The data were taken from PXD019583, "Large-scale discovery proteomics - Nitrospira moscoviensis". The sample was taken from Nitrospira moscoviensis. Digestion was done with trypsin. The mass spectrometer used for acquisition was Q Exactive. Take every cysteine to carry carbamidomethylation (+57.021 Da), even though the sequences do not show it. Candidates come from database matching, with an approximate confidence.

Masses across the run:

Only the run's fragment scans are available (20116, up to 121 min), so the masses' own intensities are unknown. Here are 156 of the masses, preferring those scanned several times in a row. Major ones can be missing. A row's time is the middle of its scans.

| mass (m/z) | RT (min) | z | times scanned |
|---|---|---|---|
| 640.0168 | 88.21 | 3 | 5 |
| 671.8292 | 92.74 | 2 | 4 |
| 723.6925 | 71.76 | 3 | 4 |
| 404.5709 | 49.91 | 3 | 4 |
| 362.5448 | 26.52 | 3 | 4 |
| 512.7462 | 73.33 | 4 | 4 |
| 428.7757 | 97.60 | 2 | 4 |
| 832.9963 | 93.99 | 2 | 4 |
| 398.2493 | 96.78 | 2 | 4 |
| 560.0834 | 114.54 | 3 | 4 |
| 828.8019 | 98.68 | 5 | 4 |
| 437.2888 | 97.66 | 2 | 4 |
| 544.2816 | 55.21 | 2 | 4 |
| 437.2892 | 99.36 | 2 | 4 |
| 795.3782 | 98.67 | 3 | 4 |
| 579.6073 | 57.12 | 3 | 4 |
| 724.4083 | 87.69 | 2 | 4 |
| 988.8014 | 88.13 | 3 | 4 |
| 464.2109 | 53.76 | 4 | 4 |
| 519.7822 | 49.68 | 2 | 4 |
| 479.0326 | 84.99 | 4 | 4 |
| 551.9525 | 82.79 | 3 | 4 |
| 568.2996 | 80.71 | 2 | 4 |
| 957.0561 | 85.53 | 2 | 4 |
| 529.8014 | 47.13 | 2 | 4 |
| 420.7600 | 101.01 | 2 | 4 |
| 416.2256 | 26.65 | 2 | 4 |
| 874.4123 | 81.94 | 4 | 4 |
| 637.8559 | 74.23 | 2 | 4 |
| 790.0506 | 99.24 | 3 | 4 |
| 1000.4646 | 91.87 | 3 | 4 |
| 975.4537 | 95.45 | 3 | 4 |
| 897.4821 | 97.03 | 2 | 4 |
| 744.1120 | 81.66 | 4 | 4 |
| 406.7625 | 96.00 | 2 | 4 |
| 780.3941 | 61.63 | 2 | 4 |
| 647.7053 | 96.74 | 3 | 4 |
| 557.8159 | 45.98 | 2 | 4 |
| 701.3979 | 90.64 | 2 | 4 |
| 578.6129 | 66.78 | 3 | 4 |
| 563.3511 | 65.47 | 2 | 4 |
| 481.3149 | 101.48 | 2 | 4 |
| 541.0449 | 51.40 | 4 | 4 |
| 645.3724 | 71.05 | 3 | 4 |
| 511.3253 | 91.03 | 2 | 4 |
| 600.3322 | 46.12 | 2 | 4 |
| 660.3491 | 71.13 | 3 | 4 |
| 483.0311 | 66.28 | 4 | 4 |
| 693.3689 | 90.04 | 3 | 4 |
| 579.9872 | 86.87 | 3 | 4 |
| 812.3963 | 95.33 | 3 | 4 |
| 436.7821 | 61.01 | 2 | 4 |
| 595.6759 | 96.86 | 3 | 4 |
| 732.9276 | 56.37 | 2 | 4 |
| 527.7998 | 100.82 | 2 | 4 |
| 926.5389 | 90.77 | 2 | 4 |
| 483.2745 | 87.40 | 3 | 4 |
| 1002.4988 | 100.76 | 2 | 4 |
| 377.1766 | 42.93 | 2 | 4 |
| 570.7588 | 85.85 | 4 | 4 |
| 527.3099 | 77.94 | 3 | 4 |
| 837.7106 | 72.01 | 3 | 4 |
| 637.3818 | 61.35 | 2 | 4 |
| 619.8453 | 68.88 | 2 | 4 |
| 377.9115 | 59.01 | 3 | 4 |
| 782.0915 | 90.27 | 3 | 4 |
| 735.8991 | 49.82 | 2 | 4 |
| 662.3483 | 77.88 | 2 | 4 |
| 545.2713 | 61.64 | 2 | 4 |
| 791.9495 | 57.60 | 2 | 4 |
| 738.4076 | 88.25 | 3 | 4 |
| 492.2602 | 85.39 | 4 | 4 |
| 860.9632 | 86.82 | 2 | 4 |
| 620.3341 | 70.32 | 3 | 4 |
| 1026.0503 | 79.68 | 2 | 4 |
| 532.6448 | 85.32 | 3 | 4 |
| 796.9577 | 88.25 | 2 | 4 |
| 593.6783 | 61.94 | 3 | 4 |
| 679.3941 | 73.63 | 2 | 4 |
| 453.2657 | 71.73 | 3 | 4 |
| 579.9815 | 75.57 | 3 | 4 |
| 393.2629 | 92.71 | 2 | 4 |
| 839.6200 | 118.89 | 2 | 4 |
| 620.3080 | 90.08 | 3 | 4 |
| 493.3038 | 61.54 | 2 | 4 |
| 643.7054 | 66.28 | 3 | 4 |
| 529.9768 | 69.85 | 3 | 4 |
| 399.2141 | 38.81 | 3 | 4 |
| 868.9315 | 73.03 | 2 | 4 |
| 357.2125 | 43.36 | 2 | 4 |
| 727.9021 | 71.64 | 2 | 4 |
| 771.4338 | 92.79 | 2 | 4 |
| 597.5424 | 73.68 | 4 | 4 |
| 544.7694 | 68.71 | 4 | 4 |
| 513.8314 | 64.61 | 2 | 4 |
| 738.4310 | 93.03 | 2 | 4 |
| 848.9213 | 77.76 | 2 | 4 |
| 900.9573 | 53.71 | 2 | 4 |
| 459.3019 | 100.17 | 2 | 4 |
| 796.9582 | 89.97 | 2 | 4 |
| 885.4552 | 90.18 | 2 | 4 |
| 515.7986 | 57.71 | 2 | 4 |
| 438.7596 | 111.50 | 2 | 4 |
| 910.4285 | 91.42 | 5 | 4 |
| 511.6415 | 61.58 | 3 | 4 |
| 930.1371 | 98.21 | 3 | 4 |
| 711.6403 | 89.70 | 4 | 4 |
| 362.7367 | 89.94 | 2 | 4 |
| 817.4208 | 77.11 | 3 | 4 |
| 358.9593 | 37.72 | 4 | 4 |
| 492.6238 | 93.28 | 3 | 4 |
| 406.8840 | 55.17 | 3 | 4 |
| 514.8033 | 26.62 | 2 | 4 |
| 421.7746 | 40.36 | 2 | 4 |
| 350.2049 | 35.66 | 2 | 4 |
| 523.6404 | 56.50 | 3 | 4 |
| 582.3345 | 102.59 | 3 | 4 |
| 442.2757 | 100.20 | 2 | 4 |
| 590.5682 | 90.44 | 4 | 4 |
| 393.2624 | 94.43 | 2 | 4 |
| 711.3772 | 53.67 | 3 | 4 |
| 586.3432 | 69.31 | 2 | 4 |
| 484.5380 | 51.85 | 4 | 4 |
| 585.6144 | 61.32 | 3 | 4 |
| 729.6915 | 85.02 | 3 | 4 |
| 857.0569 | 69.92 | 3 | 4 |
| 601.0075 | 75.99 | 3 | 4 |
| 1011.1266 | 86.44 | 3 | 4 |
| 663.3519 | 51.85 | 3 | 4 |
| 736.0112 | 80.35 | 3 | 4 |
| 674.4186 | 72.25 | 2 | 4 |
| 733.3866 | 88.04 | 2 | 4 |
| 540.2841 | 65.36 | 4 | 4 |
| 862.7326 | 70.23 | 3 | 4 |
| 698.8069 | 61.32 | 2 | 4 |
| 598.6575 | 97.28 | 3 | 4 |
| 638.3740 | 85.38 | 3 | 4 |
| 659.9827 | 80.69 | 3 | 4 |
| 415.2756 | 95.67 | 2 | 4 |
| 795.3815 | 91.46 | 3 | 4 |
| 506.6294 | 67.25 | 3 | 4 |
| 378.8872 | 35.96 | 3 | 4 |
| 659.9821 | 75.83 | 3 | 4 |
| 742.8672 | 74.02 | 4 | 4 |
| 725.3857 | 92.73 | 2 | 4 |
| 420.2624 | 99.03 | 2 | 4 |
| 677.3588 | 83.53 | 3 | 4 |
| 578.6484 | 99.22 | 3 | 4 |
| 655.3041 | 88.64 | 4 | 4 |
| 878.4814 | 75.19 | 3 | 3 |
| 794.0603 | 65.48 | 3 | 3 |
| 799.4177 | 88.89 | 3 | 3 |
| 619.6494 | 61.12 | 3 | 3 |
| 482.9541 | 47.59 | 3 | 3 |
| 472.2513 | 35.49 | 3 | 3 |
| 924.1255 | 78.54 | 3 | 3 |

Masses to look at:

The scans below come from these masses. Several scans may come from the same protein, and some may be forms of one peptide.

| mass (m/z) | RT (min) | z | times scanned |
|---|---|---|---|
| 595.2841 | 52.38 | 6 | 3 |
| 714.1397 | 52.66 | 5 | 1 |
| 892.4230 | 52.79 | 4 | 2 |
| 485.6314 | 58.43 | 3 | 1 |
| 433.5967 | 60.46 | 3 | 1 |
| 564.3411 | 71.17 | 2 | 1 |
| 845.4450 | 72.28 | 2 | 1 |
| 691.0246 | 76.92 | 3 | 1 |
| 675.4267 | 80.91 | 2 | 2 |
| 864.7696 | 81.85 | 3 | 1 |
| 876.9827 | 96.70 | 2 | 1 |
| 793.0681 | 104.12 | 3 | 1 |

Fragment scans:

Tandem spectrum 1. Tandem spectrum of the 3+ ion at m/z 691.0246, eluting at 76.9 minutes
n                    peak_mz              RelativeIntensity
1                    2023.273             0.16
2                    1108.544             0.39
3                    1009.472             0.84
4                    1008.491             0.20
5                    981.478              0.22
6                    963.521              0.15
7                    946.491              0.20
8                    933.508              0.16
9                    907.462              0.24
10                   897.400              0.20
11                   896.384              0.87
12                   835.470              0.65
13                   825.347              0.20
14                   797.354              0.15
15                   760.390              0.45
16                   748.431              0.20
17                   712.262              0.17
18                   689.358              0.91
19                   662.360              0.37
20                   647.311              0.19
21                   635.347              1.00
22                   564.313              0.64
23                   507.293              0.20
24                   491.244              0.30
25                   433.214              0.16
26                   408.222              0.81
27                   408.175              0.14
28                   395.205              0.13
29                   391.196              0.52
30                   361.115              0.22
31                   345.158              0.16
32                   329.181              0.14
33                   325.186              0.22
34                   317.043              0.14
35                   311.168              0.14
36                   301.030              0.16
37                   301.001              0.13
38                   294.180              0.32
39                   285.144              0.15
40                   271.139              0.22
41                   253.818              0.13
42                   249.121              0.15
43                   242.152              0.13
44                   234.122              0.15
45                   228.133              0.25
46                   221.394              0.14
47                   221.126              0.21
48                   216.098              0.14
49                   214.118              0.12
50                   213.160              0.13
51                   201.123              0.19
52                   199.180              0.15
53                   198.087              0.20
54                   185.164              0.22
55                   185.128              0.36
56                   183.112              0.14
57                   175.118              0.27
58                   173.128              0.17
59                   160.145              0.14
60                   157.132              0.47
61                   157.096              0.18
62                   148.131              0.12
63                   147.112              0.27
Marked peaks:
y1 147.11
y2 294.18
y3 408.22
y4 507.29
y5 564.31
y6 635.35
y7 748.43
y8 835.47
y9 963.52
b2 185.13
b3 345.16
b8 896.38
b9 1009.47
b10 1108.54
y3-NH3 391.20
y9-NH3 946.49
a2 157.13
a9 981.48
internal-GV 157.10
internal-SL-CO 173.13
internal-SL-H2O 183.11
internal-LV-CO 185.16
internal-QS-H2O 198.09
internal-SL 201.12
internal-LV 213.16
internal-VN 214.12
internal-QS 216.10
internal-VQ 228.13
internal-GVN 271.14
internal-QSL-H2O 311.17
internal-QSL 329.18
internal-ACE 361.12
Likeliest peptide: IACEIHDGLVQSLAGVNFK
P(correct): 99%
Protein: Putative Histidine kinase with N-terminal NAD-binding region (NITMOv2_0123, A0A0K2G6J5)

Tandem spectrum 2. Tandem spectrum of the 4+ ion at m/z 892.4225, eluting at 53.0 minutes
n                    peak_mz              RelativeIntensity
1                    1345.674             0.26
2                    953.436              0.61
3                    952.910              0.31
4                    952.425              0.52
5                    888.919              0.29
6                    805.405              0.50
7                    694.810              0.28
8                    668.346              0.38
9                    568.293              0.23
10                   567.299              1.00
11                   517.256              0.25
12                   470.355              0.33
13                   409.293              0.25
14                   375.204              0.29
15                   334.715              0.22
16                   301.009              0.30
Marked peaks:
y5 567.30
y6 668.35
y7 805.41
y9++ 517.26
y18++ 952.43
b3 375.20
Likeliest peptide: FVQALQHEHLTCAKPGCGGPMDVIDHTPHSAR
P(correct): 60%
Protein: Uncharacterized protein (NITMOv2_4087, A0A0K2GHZ4), if the peptide is right

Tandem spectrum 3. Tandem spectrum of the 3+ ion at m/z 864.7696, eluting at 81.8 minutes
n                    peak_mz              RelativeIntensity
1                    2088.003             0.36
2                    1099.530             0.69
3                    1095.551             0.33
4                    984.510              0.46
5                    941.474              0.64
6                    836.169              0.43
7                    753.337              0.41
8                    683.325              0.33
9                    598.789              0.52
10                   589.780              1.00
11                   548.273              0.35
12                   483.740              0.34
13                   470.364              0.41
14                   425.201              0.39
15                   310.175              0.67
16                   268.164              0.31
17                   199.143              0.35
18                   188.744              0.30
Marked peaks:
y2 310.18
y3 425.20
y8 941.47
y10 1099.53
b2 199.14
internal-PGL 268.16
Likeliest peptide: VVPGLTNAHFQETVSAGALQFDYK
P(correct): 60%
Protein: Putative DNA mismatch repair protein, MutS family (NITMOv2_1078, A0A0K2G9H6), if the peptide is right

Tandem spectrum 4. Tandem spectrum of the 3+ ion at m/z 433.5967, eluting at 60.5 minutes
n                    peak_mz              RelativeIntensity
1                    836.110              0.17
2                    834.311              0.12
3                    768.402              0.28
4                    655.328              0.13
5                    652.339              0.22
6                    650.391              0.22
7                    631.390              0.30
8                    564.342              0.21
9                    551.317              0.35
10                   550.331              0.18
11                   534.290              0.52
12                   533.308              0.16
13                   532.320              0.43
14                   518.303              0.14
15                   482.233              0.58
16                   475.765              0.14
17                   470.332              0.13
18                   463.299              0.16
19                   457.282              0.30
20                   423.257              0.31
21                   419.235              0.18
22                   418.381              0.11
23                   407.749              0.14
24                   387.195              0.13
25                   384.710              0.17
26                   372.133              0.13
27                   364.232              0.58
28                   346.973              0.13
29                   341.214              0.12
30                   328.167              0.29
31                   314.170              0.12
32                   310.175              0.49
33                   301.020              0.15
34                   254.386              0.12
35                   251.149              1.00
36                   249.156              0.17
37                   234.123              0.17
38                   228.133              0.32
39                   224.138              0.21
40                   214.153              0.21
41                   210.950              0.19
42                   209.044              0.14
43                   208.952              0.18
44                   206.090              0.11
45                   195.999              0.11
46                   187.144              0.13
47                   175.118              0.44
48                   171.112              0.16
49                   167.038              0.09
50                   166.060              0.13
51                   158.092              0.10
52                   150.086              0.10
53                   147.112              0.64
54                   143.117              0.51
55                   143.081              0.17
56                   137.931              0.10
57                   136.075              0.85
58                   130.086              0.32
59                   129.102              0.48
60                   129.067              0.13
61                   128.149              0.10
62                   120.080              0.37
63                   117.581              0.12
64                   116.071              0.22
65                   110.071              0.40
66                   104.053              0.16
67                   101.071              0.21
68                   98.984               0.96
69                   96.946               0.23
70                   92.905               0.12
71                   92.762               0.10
Marked peaks:
y1 147.11
y2 310.18
y3 423.26
y4 551.32
b2 251.15
b3 364.23
b4 463.30
b5 550.33
y1-H2O 129.10
y1-NH3 130.09
y4-H2O 533.31
y4-NH3 534.29
b5-H2O 532.32
b6-H2O 631.39
internal-VQL 341.21
imm(Q) 101.07
imm(H) 110.07
imm(Y) 136.08
Likeliest peptide: LHLVSVVQLYK
P(correct): 99%
Protein: RND efflux system, outer membrane factor lipoprotein (ttgC, A0A0K2G6B8)

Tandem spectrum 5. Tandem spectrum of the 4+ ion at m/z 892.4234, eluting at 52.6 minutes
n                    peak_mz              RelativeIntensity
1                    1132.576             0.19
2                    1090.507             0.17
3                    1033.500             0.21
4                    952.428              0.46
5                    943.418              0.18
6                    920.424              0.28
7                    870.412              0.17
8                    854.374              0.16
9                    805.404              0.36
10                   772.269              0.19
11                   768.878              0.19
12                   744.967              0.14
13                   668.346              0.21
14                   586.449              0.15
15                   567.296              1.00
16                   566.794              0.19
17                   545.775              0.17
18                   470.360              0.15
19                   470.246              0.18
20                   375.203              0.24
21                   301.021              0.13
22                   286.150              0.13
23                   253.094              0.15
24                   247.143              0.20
Marked peaks:
y4 470.25
y5 567.30
y6 668.35
y7 805.40
y8 920.42
y9 1033.50
y10 1132.58
y10++ 566.79
y18++ 952.43
b2 247.14
b3 375.20
b9++ 545.78
y18-H2O++ 943.42
internal-DH 253.09
Likeliest peptide: FVQALQHEHLTCAKPGCGGPMDVIDHTPHSAR
P(correct): 90%
Protein: Uncharacterized protein (NITMOv2_4087, A0A0K2GHZ4)

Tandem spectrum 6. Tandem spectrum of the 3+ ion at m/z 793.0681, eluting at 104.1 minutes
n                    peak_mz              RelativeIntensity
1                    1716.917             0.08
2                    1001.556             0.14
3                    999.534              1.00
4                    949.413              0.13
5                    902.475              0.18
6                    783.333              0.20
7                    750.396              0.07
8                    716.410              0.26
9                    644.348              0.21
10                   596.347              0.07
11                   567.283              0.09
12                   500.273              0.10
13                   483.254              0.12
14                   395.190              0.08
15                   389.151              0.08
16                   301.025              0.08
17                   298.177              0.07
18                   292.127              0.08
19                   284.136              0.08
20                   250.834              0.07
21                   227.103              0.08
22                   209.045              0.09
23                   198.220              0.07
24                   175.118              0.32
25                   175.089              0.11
Marked peaks:
y1 175.12
y5 716.41
y6 902.48
y7 999.53
y7++ 500.27
b4 389.15
b8 783.33
b10-H2O 949.41
a2 175.09
internal-PE 227.10
internal-PW 284.14
internal-PSL 298.18
internal-PPEA 395.19
internal-PSLAN 483.25
Likeliest peptide: MAEGPPEAPSLANLPWWELLR
P(correct): 90%
Protein: RND efflux system, outer membrane factor lipoprotein (ttgC, A0A0K2G6B8)

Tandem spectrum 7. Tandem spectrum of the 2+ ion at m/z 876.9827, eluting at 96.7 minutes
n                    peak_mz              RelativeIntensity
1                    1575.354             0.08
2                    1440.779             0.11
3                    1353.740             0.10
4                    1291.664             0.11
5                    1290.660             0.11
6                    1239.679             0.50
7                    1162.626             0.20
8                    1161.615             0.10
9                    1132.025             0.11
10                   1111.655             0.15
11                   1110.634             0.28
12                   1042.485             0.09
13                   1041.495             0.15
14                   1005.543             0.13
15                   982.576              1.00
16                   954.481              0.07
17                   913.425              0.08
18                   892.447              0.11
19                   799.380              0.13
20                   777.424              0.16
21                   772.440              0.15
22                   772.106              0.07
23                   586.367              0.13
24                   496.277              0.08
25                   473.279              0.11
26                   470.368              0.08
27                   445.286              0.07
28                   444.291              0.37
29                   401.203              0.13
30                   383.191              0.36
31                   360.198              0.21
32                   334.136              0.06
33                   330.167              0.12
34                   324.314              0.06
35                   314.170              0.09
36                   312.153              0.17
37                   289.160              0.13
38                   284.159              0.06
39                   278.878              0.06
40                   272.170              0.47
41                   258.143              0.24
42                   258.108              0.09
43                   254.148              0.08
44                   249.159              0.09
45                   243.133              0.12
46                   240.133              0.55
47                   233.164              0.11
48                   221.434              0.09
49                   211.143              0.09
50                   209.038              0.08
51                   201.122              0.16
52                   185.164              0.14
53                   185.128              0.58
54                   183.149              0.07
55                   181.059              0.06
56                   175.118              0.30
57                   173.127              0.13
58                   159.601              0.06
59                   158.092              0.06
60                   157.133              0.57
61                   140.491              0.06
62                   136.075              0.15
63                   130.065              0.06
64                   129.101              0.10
Marked peaks:
y1 175.12
y3 289.16
y4 360.20
y5 473.28
y6 586.37
y7 772.44
y9 982.58
y10 1110.63
y11 1239.68
b2 185.13
b3 314.17
b4 401.20
y1-NH3 158.09
b4-H2O 383.19
b5-H2O 496.28
a2 157.13
internal-SI-CO 173.13
internal-PI-CO 183.15
internal-SI 201.12
internal-PI 211.14
internal-LE 243.13
internal-EQ 258.11
internal-LES-H2O 312.15
internal-LES 330.17
Likeliest peptide: ALESIEQPIWLIAGGR
P(correct): 99%
Protein: UDP-N-acetylmuramoylalanine--D-glutamate ligase (murD, A0A0K2G7V7)

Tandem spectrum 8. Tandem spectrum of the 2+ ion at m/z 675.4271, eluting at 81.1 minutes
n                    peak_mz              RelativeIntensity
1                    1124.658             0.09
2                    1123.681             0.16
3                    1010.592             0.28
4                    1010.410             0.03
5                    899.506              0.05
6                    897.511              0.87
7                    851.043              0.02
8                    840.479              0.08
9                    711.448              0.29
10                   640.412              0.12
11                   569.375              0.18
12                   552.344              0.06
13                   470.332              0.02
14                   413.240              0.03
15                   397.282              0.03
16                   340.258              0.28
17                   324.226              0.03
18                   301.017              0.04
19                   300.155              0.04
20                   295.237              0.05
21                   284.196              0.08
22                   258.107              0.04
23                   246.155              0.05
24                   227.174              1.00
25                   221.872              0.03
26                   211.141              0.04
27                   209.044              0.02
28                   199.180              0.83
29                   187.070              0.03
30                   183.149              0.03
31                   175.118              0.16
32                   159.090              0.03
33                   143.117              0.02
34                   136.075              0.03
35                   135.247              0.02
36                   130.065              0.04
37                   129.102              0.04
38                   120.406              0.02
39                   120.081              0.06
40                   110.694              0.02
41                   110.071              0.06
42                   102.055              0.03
Marked peaks:
y1 175.12
y2 246.16
y5 569.38
y6 640.41
y7 711.45
y9 897.51
y10 1010.59
y11 1123.68
b2 227.17
b3 340.26
y5-NH3 552.34
a2 199.18
internal-PL-CO 183.15
internal-GE 187.07
internal-PL 211.14
internal-GEA 258.11
internal-LIG 284.20
internal-IGE 300.16
internal-PLI 324.23
internal-ILIG 397.28
internal-LIGE 413.24
imm(E) 102.06
Likeliest peptide: LILIGEAAPLIAR
P(correct): 99%
Protein: UDP-N-acetylmuramoylalanine--D-glutamate ligase (murD, A0A0K2G7V7)

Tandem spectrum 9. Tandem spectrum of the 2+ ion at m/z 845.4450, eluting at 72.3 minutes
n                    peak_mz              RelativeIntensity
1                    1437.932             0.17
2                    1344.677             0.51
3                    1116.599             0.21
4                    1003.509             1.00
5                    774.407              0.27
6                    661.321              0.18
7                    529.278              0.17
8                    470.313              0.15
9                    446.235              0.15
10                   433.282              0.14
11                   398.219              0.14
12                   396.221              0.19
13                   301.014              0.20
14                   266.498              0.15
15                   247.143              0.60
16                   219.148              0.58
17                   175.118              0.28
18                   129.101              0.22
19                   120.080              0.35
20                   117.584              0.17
Marked peaks:
y1 175.12
y4 446.24
y6 661.32
y7 774.41
y10 1003.51
y14 1344.68
b2 247.14
b12 1116.60
a2 219.15
imm(F) 120.08
Likeliest peptide: VFVGGNLGTALSQAAER
P(correct): 99%
Protein: UDP-N-acetylmuramoylalanine--D-glutamate ligase (murD, A0A0K2G7V7)

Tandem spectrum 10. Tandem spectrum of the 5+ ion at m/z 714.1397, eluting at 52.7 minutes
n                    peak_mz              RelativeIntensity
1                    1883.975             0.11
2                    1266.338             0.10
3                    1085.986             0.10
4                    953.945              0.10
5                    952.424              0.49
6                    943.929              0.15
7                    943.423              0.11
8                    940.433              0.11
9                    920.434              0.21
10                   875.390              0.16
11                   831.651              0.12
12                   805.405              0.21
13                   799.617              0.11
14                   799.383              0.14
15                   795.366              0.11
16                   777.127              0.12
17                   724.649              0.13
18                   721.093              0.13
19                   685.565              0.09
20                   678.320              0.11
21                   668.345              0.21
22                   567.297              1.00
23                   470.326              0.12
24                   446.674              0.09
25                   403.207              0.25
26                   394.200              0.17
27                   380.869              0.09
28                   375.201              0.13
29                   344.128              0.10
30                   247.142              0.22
The same neutral mass as scan 5, at another charge and at about the same time. The peaks in common include that scan's b2, b3, y5, y6, y7, y8 and y18++.
Marked peaks:
y5 567.30
y6 668.35
y7 805.41
y7++ 403.21
y8 920.43
y15++ 795.37
y16++ 875.39
y18++ 952.42
b2 247.14
b3 375.20
y7-H2O++ 394.20
y18-H2O++ 943.42
internal-PMD 344.13
y18-H2O++ isotope 943.93
Likeliest peptide: FVQALQHEHLTCAKPGCGGPMDVIDHTPHSAR
P(correct): 90%
Protein: Uncharacterized protein (NITMOv2_4087, A0A0K2GHZ4)

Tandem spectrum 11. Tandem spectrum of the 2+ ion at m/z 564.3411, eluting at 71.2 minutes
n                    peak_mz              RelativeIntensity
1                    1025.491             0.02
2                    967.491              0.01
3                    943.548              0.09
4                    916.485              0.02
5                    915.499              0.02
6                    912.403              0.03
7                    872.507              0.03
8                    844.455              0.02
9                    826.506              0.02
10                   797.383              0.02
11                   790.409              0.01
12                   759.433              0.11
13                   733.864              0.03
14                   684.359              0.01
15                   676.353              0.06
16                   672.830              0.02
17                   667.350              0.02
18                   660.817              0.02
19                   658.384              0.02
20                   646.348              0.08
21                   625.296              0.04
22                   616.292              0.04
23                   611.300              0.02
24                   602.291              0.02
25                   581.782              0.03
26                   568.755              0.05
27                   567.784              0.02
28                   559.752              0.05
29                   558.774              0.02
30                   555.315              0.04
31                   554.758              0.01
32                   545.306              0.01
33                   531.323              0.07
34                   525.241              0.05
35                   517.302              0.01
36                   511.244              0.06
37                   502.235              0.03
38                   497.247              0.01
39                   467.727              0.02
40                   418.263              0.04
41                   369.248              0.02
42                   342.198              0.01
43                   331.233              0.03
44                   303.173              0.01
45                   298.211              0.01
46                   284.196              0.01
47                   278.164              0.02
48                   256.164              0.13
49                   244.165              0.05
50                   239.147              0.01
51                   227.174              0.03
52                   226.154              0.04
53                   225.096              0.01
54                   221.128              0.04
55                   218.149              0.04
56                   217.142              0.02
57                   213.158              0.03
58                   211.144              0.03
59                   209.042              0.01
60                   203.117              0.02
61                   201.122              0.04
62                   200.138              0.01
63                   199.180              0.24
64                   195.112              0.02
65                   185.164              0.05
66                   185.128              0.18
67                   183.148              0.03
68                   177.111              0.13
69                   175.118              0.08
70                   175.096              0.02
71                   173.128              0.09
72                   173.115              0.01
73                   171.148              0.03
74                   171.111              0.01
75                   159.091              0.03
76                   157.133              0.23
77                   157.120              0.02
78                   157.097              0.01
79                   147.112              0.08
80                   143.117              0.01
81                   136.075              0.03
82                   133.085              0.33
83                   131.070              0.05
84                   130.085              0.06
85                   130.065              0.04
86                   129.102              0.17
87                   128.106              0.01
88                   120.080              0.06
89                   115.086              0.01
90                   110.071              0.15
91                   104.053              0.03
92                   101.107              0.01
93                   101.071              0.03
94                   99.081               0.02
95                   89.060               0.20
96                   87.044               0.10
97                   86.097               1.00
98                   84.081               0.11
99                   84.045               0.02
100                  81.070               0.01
Marked peaks:
y1 175.12
y5 531.32
y6 646.35
y7 759.43
y9 943.55
b2 185.13
b3 256.16
b4 369.25
a2 157.13
internal-IAL 298.21
internal-LLD 342.20
imm(L/I) 86.10
Likeliest peptide: AIALLDTLAAR
P(correct): 99%
Protein: PIN domain-containing protein (NITMOv2_3055, A0A0K2GF36)

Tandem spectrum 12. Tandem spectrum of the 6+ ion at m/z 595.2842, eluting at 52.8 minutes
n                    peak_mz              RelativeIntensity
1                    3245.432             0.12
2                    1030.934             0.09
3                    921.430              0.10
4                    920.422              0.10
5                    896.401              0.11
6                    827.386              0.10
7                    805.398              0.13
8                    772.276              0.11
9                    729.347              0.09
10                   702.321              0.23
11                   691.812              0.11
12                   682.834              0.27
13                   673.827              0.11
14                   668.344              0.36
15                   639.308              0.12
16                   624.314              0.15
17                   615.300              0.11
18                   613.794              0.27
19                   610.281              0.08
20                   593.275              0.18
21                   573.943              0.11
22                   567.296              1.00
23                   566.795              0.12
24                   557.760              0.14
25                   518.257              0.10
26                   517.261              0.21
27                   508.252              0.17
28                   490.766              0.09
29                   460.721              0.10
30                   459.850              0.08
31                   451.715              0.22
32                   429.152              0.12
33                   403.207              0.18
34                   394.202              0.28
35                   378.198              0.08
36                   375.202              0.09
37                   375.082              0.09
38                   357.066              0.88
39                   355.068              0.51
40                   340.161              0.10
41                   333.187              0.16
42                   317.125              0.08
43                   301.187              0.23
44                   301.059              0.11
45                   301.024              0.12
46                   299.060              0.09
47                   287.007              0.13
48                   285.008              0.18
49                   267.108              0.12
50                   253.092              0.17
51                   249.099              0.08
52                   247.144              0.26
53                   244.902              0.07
Same neutral mass as scan 10, in a different charge state and at about the same time. Shared peaks include scan 10's b2, b3, y5, y6, y7, y7++ and y8.
Marked peaks:
y3 333.19
y5 567.30
y6 668.34
y7 805.40
y7++ 403.21
y8 920.42
y8++ 460.72
y9++ 517.26
y10++ 566.80
y10+++ 378.20
y11++ 624.31
b2 247.14
b3 375.20
b25+++ 921.43
y7-H2O++ 394.20
y8-H2O++ 451.72
y9-H2O++ 508.25
y11-H2O++ 615.30
y13-H2O++ 729.35
internal-HE-H2O 249.10
internal-DH 253.09
internal-HE 267.11
internal-PGCGG 429.15
Likeliest peptide: FVQALQHEHLTCAKPGCGGPMDVIDHTPHSAR
P(correct): 90%
Protein: Uncharacterized protein (NITMOv2_4087, A0A0K2GHZ4)

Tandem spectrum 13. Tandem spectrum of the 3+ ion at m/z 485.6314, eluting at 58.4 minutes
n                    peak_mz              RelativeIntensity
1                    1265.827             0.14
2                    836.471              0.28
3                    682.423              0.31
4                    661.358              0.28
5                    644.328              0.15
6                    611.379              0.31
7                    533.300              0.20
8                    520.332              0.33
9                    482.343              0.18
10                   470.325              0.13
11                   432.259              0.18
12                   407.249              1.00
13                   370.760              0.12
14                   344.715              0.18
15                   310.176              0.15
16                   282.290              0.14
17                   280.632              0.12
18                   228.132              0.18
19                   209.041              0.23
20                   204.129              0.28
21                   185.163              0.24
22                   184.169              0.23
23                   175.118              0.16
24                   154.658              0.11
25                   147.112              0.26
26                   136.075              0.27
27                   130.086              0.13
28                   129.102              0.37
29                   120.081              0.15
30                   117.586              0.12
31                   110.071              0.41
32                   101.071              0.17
Relative to scan 4, the neutral mass is about 156.10 Da heavier. Recurring here: scan 4's y1 and y2. Moved by the same mass: scan 4's b2 to 407.25 (b3 here), b3 to 520.33 (b4 here).
Marked peaks:
y1 147.11
y2 310.18
b3 407.25
b3++ 204.13
b4 520.33
y1-H2O 129.10
y1-NH3 130.09
b6-H2O++ 344.72
internal-VQ 228.13
imm(Q) 101.07
imm(H) 110.07
imm(Y) 136.08
Likeliest peptide: RLHLVSVVQLYK
P(correct): 90%
Protein: RND efflux system, outer membrane factor lipoprotein (ttgC, A0A0K2G6B8)

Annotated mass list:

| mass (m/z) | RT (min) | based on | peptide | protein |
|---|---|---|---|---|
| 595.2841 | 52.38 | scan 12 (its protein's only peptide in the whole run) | FVQALQHEHLTCAKPGCGGPMDVIDHTPHSAR | Uncharacterized protein (A0A0K2GHZ4) (rests on one peptide) |
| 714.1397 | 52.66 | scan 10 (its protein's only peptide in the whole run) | FVQALQHEHLTCAKPGCGGPMDVIDHTPHSAR | Uncharacterized protein (A0A0K2GHZ4) (rests on one peptide) |
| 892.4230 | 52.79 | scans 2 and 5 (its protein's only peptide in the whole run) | FVQALQHEHLTCAKPGCGGPMDVIDHTPHSAR | Uncharacterized protein (A0A0K2GHZ4) (rests on one peptide) |
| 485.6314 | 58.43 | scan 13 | RLHLVSVVQLYK | ttgC |
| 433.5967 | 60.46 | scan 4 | LHLVSVVQLYK | ttgC |
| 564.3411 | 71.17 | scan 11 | AIALLDTLAAR | PIN domain-containing protein (A0A0K2GF36) |
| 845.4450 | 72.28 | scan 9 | VFVGGNLGTALSQAAER | murD |
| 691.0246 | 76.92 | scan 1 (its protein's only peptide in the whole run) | IACEIHDGLVQSLAGVNFK | Putative Histidine kinase with N-terminal NAD-binding region (A0A0K2G6J5) (rests on one peptide) |
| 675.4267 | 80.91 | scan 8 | LILIGEAAPLIAR | murD |
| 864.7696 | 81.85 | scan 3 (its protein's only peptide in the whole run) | VVPGLTNAHFQETVSAGALQFDYK (uncertain) | Putative DNA mismatch repair protein, MutS family (A0A0K2G9H6), if the peptide is right (rests on one peptide) |
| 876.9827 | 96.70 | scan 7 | ALESIEQPIWLIAGGR | murD |
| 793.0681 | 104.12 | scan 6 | MAEGPPEAPSLANLPWWELLR | ttgC |

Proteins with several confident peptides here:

- Scans 4, 6 and 13: 3 peptides of RND efflux system, outer membrane factor lipoprotein (ttgC, A0A0K2G6B8). These scans cover residues 42-62 and 448-459 of its 478 residues.
- Scans 7, 8 and 9: 3 peptides of UDP-N-acetylmuramoylalanine--D-glutamate ligase (murD, A0A0K2G7V7). These scans cover residues 143-159, 360-375 and 395-407 of its 468 residues.